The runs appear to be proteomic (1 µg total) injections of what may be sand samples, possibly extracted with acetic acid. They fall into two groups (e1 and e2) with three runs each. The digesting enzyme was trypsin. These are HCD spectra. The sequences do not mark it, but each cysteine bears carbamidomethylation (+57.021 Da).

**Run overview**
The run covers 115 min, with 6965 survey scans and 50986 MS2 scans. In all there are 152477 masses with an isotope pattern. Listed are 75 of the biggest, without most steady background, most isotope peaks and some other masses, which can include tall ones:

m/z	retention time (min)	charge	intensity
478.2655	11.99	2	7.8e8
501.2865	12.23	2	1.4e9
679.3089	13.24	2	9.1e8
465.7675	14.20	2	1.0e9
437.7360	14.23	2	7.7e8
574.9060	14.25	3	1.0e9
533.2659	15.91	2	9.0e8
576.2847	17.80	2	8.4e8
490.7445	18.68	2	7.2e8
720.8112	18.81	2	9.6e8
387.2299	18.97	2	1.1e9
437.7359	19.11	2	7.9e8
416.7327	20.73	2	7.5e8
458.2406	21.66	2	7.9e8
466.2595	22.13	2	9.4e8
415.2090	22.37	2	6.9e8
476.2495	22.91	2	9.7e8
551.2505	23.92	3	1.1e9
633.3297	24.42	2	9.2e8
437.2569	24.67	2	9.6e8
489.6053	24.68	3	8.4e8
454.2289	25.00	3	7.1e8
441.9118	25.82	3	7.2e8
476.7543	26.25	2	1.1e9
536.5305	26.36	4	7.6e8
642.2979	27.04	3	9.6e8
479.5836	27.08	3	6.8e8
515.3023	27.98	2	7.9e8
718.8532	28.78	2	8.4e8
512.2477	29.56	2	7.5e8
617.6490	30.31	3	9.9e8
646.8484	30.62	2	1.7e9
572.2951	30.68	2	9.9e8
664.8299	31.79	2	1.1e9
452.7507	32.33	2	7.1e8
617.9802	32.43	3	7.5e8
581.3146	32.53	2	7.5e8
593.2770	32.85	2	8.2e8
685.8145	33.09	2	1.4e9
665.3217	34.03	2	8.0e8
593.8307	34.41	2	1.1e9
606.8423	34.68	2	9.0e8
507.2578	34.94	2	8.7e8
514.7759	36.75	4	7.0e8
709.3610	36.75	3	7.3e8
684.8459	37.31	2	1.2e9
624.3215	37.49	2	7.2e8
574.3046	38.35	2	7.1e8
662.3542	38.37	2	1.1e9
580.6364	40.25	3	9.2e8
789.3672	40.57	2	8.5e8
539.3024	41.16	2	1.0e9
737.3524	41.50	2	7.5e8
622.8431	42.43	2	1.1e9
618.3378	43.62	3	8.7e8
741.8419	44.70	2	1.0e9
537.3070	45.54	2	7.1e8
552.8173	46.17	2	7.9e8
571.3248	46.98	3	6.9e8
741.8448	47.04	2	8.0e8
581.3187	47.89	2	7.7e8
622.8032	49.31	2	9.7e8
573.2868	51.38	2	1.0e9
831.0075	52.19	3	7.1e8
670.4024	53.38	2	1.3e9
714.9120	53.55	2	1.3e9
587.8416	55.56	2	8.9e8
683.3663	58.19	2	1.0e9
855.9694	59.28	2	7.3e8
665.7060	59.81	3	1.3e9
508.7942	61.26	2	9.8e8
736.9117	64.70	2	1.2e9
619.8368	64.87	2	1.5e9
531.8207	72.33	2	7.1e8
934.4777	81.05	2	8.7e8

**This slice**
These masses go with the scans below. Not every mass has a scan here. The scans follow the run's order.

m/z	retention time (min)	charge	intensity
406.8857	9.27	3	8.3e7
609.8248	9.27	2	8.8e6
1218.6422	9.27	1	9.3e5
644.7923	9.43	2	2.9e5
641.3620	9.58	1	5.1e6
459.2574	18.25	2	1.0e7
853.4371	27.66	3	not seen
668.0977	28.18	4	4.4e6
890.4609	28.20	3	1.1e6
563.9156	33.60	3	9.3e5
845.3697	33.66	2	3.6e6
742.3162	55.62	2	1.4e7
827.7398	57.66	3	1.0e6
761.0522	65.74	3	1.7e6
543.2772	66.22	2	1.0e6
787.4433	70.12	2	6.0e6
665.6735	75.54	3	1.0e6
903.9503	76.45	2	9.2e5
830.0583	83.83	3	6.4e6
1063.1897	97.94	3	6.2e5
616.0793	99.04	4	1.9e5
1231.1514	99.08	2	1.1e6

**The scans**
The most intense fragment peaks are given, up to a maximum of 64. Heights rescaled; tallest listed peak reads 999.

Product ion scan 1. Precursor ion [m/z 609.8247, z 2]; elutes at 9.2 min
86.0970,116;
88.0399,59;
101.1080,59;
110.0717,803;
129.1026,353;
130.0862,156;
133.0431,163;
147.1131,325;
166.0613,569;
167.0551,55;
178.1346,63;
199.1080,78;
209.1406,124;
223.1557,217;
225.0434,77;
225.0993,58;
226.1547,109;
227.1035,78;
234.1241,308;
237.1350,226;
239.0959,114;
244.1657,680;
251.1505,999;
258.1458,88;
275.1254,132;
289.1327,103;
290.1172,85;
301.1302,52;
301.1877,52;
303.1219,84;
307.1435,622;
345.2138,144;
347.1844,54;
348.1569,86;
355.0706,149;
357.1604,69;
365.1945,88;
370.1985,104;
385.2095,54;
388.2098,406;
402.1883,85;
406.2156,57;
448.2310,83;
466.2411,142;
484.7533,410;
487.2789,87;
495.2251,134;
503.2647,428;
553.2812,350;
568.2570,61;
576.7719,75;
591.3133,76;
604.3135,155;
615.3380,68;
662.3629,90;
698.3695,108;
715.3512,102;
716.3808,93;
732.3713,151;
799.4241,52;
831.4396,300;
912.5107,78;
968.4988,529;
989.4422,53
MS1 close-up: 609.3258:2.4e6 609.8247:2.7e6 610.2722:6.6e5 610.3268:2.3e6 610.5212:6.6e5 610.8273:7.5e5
Peptide candidates:
- IHHVQTPVCK (secure, 99%)
Explained peaks: 86.0970 -> L/I immonium, 101.1080 -> K immonium, 110.0717 -> H immonium, 129.1026 -> y1-H2O, 130.0862 -> y1-NH3, 133.0431 -> C(cam) immonium, 147.1131 -> y1, 199.1080 -> int. TP, 209.1406 -> int. HV-CO, 223.1557 -> a2, 237.1350 -> int. HV, 251.1505 -> b2, 275.1254 -> int. HH, 289.1327 -> y2-H2O, 290.1172 -> y2-NH3, 307.1435 -> y2, 357.1604 -> int. PVC, 365.1945 -> int. HVQ, 370.1985 -> b3-H2O, 388.2098 -> b3, 406.2156 -> y3, 466.2411 -> int. HVQT, 484.7533 -> y8^2, 487.2789 -> b4, 503.2647 -> y4, 553.2812 -> y9^2, 604.3135 -> y5, 615.3380 -> b5, 698.3695 -> b6-H2O, 715.3512 -> y6-NH3, 716.3808 -> b6, 732.3713 -> y6, 831.4396 -> y7, 912.5107 -> b8, 968.4988 -> y8

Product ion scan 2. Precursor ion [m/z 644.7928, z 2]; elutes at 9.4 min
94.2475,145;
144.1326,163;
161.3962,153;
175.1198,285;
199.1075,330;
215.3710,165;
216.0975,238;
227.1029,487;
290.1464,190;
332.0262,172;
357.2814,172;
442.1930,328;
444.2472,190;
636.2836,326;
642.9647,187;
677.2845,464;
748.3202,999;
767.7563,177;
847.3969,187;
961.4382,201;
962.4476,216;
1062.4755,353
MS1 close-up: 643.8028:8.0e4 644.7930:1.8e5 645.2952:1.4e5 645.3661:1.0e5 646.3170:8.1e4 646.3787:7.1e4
Peptide candidates:
- PETNVAGGSGEDR (secure, 99%)
Explained peaks: 175.1198 -> y1, 199.1075 -> a2, 216.0975 -> int. TN, 227.1029 -> b2, 290.1464 -> y2, 442.1930 -> b4, 636.2836 -> precursor-NH3^2, 677.2845 -> y7, 748.3202 -> y8, 847.3969 -> y9, 961.4382 -> y10, 962.4476 -> y10 iso1, 1062.4755 -> y11

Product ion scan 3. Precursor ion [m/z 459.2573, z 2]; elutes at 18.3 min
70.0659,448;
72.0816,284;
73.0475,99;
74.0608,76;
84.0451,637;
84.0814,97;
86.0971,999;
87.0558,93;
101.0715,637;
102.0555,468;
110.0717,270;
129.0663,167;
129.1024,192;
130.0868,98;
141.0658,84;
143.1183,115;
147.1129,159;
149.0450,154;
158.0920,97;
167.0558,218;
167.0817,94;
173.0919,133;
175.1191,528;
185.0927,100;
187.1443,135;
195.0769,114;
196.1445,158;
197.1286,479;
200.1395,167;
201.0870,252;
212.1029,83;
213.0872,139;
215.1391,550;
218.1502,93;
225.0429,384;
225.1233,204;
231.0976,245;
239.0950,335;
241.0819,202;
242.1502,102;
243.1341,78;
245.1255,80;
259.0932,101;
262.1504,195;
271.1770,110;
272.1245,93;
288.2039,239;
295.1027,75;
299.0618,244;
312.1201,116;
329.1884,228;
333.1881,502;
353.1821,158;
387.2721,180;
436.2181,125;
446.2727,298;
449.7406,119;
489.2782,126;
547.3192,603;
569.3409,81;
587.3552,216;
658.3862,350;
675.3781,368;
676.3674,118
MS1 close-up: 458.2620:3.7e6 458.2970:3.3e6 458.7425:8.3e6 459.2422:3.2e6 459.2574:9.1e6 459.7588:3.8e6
Peptide candidates:
- ELQTLASR (secure, 99%)
Explained peaks: 74.0608 -> T immonium, 84.0451 -> E-H2O immonium, 86.0971 -> L/I immonium, 101.0715 -> Q immonium, 102.0555 -> a1, 158.0920 -> y1-NH3, 175.1191 -> y1, 215.1391 -> a2, 225.1233 -> b2-H2O, 243.1341 -> b2, 245.1255 -> y2-NH3, 262.1504 -> y2, 329.1884 -> y6-H2O^2, 333.1881 -> y3, 353.1821 -> b3-H2O, 446.2727 -> y4, 547.3192 -> y5, 675.3781 -> y6

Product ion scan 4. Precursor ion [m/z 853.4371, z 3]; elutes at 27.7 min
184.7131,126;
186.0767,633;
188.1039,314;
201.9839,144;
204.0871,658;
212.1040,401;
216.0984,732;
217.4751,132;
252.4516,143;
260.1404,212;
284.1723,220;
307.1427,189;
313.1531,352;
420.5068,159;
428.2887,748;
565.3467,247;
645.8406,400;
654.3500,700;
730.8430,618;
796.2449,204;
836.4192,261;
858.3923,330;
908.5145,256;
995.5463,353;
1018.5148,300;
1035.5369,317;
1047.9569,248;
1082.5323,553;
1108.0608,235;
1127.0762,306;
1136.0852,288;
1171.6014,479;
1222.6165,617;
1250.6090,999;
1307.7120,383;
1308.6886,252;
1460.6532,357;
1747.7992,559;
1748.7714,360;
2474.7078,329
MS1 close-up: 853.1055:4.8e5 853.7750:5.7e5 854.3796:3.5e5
Peptide candidates:
- NTAGTERPPASPAPNTSTIEHPLAK with an M+1 precursor (probable, 90%)
Explained peaks: 188.1039 -> a2, 212.1040 -> int. PN, 216.0984 -> b2, 428.2887 -> y4, 565.3467 -> y5, 645.8406 -> y12-NH3^2, 654.3500 -> y12^2, 908.5145 -> y8, 995.5463 -> y9, 1082.5323 -> b11, 1127.0762 -> y22-H2O^2, 1136.0852 -> y22^2, 1171.6014 -> y23^2, 1222.6165 -> a13, 1250.6090 -> b13, 1307.7120 -> y12

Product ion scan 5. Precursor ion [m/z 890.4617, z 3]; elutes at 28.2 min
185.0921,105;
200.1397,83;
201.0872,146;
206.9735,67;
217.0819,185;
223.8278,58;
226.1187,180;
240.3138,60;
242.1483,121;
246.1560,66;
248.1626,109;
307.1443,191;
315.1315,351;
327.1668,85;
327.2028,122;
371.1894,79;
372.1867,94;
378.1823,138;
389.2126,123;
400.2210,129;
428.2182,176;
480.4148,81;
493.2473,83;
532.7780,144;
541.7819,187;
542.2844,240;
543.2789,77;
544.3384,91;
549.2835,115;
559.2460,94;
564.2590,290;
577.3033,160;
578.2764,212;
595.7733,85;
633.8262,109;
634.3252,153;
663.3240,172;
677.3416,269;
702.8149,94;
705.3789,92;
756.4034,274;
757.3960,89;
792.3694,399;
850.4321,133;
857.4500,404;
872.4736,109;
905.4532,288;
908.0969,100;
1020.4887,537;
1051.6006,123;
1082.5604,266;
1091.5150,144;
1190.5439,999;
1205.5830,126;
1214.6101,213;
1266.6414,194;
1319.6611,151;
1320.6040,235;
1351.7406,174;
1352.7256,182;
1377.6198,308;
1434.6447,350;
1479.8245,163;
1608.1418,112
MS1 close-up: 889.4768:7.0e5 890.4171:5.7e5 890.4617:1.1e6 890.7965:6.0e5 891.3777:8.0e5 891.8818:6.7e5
Peptide candidates:
- IQESGGSRPQIVVKPEDTAQPYNR (probable, 90%)
Explained peaks: 242.1483 -> b2, 371.1894 -> b3, 549.2835 -> y4, 577.3033 -> b11^2, 595.7733 -> y10^2, 677.3416 -> y5, 1190.5439 -> y10, 1214.6101 -> y22^2, 1351.7406 -> b13, 1479.8245 -> b14
Apparently also in the isolation window: TDMGGDNADLDVNESTK [z=2] - 217.0819 -> b2, 248.1626 -> y2, 578.2764 -> y5, 792.3694 -> y7, 905.4532 -> y8, 1020.4887 -> y9, 1091.5150 -> y10, 1377.6198 -> y13

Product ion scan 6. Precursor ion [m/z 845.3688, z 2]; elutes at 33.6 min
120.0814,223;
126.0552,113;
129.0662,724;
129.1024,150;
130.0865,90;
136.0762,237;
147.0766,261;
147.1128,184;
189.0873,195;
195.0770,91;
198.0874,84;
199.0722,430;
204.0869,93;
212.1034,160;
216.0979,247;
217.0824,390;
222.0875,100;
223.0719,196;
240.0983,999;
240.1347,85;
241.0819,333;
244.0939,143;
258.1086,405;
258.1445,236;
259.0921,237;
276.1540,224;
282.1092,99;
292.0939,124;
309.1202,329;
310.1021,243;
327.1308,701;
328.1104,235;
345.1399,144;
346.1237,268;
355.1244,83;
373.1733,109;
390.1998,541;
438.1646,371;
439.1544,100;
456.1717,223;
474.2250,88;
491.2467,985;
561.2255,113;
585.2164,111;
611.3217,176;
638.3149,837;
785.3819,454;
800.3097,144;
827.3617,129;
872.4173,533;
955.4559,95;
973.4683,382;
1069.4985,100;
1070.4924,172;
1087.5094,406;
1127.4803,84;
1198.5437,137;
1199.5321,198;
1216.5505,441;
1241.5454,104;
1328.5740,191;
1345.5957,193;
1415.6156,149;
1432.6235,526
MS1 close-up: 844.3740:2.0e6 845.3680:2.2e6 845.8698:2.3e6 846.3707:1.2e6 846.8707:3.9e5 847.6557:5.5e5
Peptide candidates:
- EQSEENTSFFTNEK (secure, 99%)
Explained peaks: 120.0814 -> F immonium, 129.1024 -> y1-H2O, 130.0865 -> y1-NH3, 147.1128 -> y1, 189.0873 -> int. TS, 198.0874 -> int. QS-H2O, 199.0722 -> int. SE-H2O, 216.0979 -> int. QS, 217.0824 -> int. SE, 240.0983 -> b2-H2O, 241.0819 -> b2-NH3, 244.0939 -> int. EN, 258.1086 -> b2, 258.1445 -> y2-H2O, 259.0921 -> int. EE, 276.1540 -> y2, 327.1308 -> b3-H2O, 328.1104 -> b3-NH3, 345.1399 -> b3, 346.1237 -> int. SEE, 373.1733 -> y3-NH3, 390.1998 -> y3, 456.1717 -> b4-H2O, 474.2250 -> y4-NH3, 491.2467 -> y4, 585.2164 -> b5-H2O, 638.3149 -> y5, 785.3819 -> y6, 800.3097 -> b7-H2O, 872.4173 -> y7, 955.4559 -> y8-H2O, 973.4683 -> y8, 1069.4985 -> y9-H2O, 1070.4924 -> y9-NH3, 1087.5094 -> y9, 1198.5437 -> y10-H2O, 1199.5321 -> y10-NH3, 1216.5505 -> y10, 1328.5740 -> y11-NH3, 1345.5957 -> y11, 1415.6156 -> y12-NH3, 1432.6235 -> y12

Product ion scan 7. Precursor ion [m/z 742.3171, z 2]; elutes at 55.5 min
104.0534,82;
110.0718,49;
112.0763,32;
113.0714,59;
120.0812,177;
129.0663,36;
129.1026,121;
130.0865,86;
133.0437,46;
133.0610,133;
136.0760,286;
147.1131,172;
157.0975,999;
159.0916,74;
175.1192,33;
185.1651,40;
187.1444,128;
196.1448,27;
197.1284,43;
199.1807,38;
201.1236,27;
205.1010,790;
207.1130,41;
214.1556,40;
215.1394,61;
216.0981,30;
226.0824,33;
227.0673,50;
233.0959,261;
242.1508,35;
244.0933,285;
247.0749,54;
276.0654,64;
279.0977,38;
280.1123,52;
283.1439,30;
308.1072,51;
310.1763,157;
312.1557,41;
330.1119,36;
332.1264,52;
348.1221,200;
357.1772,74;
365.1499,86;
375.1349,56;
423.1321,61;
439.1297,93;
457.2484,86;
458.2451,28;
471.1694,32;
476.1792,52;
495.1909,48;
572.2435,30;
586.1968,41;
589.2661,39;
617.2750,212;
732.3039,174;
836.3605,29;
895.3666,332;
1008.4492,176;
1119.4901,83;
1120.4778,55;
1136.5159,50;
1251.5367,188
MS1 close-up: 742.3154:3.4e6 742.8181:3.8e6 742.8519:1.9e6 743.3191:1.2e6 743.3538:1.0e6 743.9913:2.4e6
Peptide candidates:
- TMDQLYDCFYK (secure, 99%)
Explained peaks: 104.0534 -> M immonium, 120.0812 -> F immonium, 129.1026 -> y1-H2O, 130.0865 -> y1-NH3, 133.0437 -> C(cam) immonium, 136.0760 -> Y immonium, 147.1131 -> y1, 205.1010 -> a2, 214.1556 -> int. QL-CO, 216.0981 -> int. DQ-CO, 233.0959 -> b2, 242.1508 -> int. QL, 244.0933 -> int. DQ, 247.0749 -> int. MD, 276.0654 -> int. DC, 279.0977 -> int. YD, 280.1123 -> int. CF-CO, 308.1072 -> int. CF, 310.1763 -> y2, 330.1119 -> b3-H2O, 348.1221 -> b3, 357.1772 -> int. DQL, 375.1349 -> int. MDQ, 423.1321 -> int. DCF, 439.1297 -> int. YDC, 457.2484 -> y3, 471.1694 -> int. CFY, 476.1792 -> b4, 572.2435 -> b5-NH3, 586.1968 -> int. YDCF, 589.2661 -> b5, 617.2750 -> y4, 732.3039 -> y5, 895.3666 -> y6, 1008.4492 -> y7, 1119.4901 -> y8-NH3, 1136.5159 -> y8, 1251.5367 -> y9

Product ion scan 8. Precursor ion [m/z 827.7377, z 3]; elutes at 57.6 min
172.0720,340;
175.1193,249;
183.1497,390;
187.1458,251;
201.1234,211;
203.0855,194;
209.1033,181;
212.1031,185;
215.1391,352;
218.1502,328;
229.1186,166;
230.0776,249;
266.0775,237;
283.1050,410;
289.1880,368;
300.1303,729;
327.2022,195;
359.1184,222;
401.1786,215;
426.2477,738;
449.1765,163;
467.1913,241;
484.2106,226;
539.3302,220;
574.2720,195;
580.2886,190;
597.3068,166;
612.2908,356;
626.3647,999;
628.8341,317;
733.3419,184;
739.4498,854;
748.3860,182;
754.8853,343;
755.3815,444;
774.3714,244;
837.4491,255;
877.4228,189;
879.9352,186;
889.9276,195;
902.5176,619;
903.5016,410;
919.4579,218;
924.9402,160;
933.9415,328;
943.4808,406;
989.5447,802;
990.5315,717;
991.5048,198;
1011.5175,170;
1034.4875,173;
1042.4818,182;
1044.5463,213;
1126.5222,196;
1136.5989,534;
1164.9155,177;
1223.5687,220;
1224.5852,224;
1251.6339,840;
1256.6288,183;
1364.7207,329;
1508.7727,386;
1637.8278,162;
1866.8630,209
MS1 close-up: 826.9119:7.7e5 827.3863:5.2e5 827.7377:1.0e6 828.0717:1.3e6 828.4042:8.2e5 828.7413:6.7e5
Peptide candidates:
- NGQTTLNDEGSLDFSYLSLHAAK (secure, 99%)
Explained peaks: 172.0720 -> b2, 187.1458 -> int. TL-CO, 201.1234 -> y2-NH3, 209.1033 -> int. HA, 215.1391 -> int. TL, 218.1502 -> y2, 229.1186 -> int. LD, 230.0776 -> int. ND, 283.1050 -> b3-NH3, 289.1880 -> y3, 300.1303 -> b3, 359.1184 -> int. NDE, 401.1786 -> b4, 426.2477 -> y4, 484.2106 -> b5-H2O, 539.3302 -> y5, 597.3068 -> b6-H2O, 626.3647 -> y6, 739.4498 -> y7, 754.8853 -> y14^2, 755.3815 -> y14^2 iso1, 902.5176 -> y8, 924.9402 -> y17-H2O^2, 933.9415 -> y17^2, 989.5447 -> y9, 1136.5989 -> y10, 1251.6339 -> y11, 1364.7207 -> y12, 1508.7727 -> y14, 1637.8278 -> y15, 1866.8630 -> y17

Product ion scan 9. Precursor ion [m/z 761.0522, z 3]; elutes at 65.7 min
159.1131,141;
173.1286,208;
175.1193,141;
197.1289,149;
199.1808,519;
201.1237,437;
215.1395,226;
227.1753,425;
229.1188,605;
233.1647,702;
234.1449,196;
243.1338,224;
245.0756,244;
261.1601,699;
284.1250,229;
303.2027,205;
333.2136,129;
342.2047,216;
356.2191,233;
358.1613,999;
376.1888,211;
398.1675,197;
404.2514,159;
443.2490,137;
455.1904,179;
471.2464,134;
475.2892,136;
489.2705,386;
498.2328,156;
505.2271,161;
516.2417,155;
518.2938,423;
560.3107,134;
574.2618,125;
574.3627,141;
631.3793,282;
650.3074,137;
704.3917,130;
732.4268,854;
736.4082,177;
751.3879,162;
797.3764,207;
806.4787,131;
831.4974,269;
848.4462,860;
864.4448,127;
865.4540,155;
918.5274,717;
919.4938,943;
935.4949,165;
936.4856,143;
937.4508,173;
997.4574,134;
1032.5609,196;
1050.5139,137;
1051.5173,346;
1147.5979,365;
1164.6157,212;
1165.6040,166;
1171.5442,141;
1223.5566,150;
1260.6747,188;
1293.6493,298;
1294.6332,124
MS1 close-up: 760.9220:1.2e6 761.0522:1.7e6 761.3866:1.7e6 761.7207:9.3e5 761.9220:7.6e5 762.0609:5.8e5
Peptide candidates:
- IDEIFGSPGENGFSVTLSQGVK (probable, 90%)
Explained peaks: 201.1237 -> a2, 229.1188 -> b2, 284.1250 -> int. PGE, 303.2027 -> y3, 358.1613 -> b3, 398.1675 -> int. PGEN, 443.2490 -> a4, 455.1904 -> int. PGENG, 471.2464 -> b4, 505.2271 -> int. DEIF, 518.2938 -> y5, 631.3793 -> y6, 732.4268 -> y7, 751.3879 -> y15-H2O^2, 831.4974 -> y8, 918.5274 -> y9
Apparently also in the isolation window: FLIDLASGGTAAAVSK [z=2] - 234.1449 -> y2, 261.1601 -> b2, 333.2136 -> y3, 404.2514 -> y4, 475.2892 -> y5, 489.2705 -> b4, 704.3917 -> y8, 848.4462 -> y10, 1147.5979 -> y13, 1260.6747 -> y14

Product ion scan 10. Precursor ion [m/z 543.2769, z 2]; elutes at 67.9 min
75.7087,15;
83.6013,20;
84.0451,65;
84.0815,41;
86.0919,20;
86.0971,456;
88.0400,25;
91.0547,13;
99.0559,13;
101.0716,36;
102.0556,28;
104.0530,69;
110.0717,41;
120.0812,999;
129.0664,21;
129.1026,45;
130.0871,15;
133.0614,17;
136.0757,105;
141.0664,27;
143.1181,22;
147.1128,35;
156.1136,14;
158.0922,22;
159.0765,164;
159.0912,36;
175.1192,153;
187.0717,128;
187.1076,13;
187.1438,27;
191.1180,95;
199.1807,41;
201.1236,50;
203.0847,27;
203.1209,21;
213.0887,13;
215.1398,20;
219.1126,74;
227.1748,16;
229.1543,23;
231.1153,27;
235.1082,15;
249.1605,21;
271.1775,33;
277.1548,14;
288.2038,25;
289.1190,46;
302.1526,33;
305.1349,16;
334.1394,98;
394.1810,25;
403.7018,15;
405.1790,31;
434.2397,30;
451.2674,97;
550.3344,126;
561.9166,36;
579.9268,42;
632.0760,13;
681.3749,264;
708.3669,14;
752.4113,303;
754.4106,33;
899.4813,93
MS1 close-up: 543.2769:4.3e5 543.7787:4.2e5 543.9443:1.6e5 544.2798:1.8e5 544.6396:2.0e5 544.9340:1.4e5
Peptide candidates:
- DAFAMVYLR (secure, 99%)
Explained peaks: 86.0971 -> L/I immonium, 88.0400 -> a1, 104.0530 -> M immonium, 120.0812 -> F immonium, 136.0757 -> Y immonium, 158.0922 -> y1-NH3, 159.0765 -> a2, 175.1192 -> y1, 187.0717 -> b2, 191.1180 -> int. AF-CO, 203.0847 -> int. AM, 203.1209 -> int. MV-CO, 219.1126 -> int. AF, 231.1153 -> int. MV, 249.1605 -> int. YL-CO, 271.1775 -> y2-NH3, 277.1548 -> int. YL, 288.2038 -> y2, 302.1526 -> int. AMV, 334.1394 -> b3, 394.1810 -> int. MVY, 405.1790 -> b4, 434.2397 -> y3-NH3, 451.2674 -> y3, 550.3344 -> y4, 681.3749 -> y5, 752.4113 -> y6, 899.4813 -> y7

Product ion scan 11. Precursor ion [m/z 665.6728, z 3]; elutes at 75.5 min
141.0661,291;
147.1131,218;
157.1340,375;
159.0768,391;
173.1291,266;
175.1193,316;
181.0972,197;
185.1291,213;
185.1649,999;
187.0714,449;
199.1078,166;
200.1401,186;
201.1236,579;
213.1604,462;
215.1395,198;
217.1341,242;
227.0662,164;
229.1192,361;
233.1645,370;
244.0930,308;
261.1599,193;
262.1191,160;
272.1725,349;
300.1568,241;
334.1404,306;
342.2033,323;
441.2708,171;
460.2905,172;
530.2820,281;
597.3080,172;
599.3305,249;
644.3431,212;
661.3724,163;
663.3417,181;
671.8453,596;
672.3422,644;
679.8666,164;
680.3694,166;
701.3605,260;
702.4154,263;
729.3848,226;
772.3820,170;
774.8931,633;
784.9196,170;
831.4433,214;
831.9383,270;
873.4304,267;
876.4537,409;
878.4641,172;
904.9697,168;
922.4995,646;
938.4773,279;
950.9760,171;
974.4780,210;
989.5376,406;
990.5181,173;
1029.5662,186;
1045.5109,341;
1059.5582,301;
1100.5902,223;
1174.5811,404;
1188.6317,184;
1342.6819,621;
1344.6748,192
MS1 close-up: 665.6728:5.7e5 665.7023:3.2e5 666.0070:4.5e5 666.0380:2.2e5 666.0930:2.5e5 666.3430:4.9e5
Peptide candidates:
- GEFLFNIDHGYLEALTR (secure, 99%)
Explained peaks: 159.0768 -> a2, 175.1193 -> y1, 187.0714 -> b2, 334.1404 -> b3, 460.2905 -> y4, 530.2820 -> y9^2, 644.3431 -> y11^2, 701.3605 -> y12^2, 702.4154 -> y6, 774.8931 -> y13^2, 831.4433 -> y14^2, 831.9383 -> y14^2 iso1, 904.9697 -> y15^2, 922.4995 -> y8, 1059.5582 -> y9, 1174.5811 -> y10

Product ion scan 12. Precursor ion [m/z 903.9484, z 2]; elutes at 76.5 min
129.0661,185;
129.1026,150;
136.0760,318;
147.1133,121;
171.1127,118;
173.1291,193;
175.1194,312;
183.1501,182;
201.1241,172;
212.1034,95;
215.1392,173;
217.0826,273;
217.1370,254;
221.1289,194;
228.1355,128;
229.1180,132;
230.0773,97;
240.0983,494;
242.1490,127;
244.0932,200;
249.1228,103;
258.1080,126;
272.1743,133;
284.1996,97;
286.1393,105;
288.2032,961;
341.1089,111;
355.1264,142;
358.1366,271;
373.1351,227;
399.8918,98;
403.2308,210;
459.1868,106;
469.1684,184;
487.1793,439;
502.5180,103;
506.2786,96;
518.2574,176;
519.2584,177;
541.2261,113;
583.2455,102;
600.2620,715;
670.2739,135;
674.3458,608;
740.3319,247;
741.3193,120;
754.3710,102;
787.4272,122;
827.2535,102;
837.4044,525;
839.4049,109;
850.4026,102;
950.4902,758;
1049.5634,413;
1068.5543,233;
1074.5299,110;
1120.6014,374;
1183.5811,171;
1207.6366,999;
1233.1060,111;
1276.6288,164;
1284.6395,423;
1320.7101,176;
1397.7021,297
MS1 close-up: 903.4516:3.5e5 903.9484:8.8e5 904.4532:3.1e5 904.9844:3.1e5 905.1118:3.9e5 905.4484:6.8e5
Peptide candidates:
- (ac)-SQDNLSAVLYGVDDLR (secure, 99%)
Explained peaks: 136.0760 -> Y immonium, 171.1127 -> int. AV, 173.1291 -> int. LS-CO, 175.1194 -> y1, 201.1241 -> int. LS, 228.1355 -> int. NL, 229.1180 -> int. DL, 230.0773 -> int. DN, 240.0983 -> b2-H2O, 244.0932 -> int. QD, 258.1080 -> b2, 284.1996 -> int. AVL, 288.2032 -> y2, 355.1264 -> b3-H2O, 358.1366 -> int. QDN, 373.1351 -> b3, 403.2308 -> y3, 459.1868 -> a4, 469.1684 -> b4-H2O, 487.1793 -> b4, 518.2574 -> y4, 600.2620 -> b5, 670.2739 -> b6-NH3, 674.3458 -> y6, 837.4044 -> y7, 950.4902 -> y8, 1049.5634 -> y9, 1120.6014 -> y10, 1207.6366 -> y11, 1320.7101 -> y12

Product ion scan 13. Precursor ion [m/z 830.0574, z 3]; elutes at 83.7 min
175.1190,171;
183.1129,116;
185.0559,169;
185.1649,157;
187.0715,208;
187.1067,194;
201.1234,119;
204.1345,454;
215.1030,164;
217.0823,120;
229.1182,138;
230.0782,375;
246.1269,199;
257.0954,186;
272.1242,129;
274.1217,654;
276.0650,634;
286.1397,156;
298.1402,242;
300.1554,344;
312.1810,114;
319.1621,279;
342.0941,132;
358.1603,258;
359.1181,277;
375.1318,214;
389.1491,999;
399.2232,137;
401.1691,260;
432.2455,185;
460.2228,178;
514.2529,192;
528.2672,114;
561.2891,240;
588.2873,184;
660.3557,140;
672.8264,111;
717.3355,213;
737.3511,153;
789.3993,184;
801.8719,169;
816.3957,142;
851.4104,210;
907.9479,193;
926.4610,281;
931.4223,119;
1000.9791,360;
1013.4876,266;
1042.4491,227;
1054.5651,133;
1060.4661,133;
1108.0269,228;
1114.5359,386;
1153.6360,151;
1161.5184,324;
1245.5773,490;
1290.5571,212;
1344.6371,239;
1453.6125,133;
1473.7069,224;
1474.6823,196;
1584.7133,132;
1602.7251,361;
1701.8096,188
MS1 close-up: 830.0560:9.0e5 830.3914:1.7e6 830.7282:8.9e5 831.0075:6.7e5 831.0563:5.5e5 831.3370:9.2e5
Peptide candidates:
- LCDVGEIVEEVMTSHEVELDGK (secure, 99%)
Explained peaks: 187.0715 -> int. GE, 187.1067 -> y2-NH3, 201.1234 -> int. VE-CO, 204.1345 -> y2, 215.1030 -> int. DV, 229.1182 -> int. VE, 246.1269 -> a2, 272.1242 -> int. DVG, 274.1217 -> b2, 276.0650 -> int. CD, 286.1397 -> int. VGE, 300.1554 -> int. GEI, 319.1621 -> y3, 358.1603 -> int. VEE, 375.1318 -> int. CDV, 389.1491 -> b3, 399.2232 -> int. VGEI, 401.1691 -> int. DVGE, 432.2455 -> y4, 561.2891 -> y5, 660.3557 -> y6, 672.8264 -> y12^2, 737.3511 -> y13^2, 789.3993 -> y7, 801.8719 -> y14^2, 851.4104 -> y15^2, 907.9479 -> y16^2, 926.4610 -> y8, 1000.9791 -> y18^2, 1013.4876 -> y9, 1108.0269 -> y20^2, 1114.5359 -> y10, 1245.5773 -> y11, 1344.6371 -> y12, 1473.7069 -> y13, 1584.7133 -> y14-H2O, 1602.7251 -> y14, 1701.8096 -> y15

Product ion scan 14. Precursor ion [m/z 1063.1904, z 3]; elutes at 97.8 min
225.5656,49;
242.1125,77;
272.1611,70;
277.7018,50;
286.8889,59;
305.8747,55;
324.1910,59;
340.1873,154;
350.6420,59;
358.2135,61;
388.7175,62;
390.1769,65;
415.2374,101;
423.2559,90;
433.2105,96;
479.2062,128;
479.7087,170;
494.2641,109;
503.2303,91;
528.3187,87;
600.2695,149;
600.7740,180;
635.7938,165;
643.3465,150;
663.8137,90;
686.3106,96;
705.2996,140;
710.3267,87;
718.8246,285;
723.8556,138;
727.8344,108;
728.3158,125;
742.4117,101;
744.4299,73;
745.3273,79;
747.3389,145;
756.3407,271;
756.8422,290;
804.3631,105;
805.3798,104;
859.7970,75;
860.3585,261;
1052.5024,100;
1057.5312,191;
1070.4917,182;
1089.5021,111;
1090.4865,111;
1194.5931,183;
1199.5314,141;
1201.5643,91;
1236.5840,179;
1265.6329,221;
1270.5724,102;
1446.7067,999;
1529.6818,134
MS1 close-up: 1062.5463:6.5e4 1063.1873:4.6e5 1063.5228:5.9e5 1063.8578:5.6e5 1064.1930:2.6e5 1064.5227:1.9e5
Peptide candidates:
- VATCANQDPLEATTGLVPLFGIDVWEHAY (secure, 99%)
Explained peaks: 272.1611 -> b3, 340.1873 -> int. PLE, 358.2135 -> int. PLF, 390.1769 -> y3, 433.2105 -> int. FGID, 503.2303 -> b5, 528.3187 -> int. PLFGI, 643.3465 -> int. PLFGID, 705.2996 -> y5, 723.8556 -> y12^2, 745.3273 -> b7, 804.3631 -> y6, 860.3585 -> b8, 1070.4917 -> b10, 1089.5021 -> y9, 1199.5314 -> b11, 1236.5840 -> y10, 1270.5724 -> b12, 1446.7067 -> y12, 1529.6818 -> b15

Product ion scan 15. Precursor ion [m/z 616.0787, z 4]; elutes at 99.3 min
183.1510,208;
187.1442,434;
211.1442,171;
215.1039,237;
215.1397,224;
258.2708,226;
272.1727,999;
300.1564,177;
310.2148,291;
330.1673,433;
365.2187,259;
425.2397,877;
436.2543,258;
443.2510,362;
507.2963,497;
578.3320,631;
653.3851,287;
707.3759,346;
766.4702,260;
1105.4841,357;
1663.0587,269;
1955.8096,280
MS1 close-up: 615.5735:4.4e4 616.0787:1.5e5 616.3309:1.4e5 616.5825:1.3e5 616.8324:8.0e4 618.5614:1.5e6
Peptide candidates:
- LSEIIPLVDVLFGNEDEAAAFAK (probable, 90%)
Explained peaks: 183.1510 -> int. IP-CO, 211.1442 -> int. IP, 215.1039 -> int. VD, 310.2148 -> int. PLV, 330.1673 -> b3, 365.2187 -> y3, 425.2397 -> b4-H2O, 436.2543 -> y4, 443.2510 -> b4, 507.2963 -> y5, 578.3320 -> y6, 653.3851 -> b6, 707.3759 -> y7, 766.4702 -> b7, 1105.4841 -> y11-NH3

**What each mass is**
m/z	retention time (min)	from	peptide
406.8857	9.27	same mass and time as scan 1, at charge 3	IHHVQTPVCK
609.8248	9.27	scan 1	IHHVQTPVCK
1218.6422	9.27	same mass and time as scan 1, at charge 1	IHHVQTPVCK
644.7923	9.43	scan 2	PETNVAGGSGEDR
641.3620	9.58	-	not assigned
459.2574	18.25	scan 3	ELQTLASR
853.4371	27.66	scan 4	NTAGTERPPASPAPNTSTIEHPLAK with an M+1 precursor
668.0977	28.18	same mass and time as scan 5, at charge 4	IQESGGSRPQIVVKPEDTAQPYNR
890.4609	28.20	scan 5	IQESGGSRPQIVVKPEDTAQPYNR
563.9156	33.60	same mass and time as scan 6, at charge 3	EQSEENTSFFTNEK
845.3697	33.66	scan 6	EQSEENTSFFTNEK
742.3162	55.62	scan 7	TMDQLYDCFYK
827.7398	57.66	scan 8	NGQTTLNDEGSLDFSYLSLHAAK
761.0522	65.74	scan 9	IDEIFGSPGENGFSVTLSQGVK
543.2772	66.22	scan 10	DAFAMVYLR
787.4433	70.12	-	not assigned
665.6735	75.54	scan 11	GEFLFNIDHGYLEALTR
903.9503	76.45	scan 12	(ac)-SQDNLSAVLYGVDDLR
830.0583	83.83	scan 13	LCDVGEIVEEVMTSHEVELDGK
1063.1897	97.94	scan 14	VATCANQDPLEATTGLVPLFGIDVWEHAY
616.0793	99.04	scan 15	LSEIIPLVDVLFGNEDEAAAFAK
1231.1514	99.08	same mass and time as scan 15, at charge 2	LSEIIPLVDVLFGNEDEAAAFAK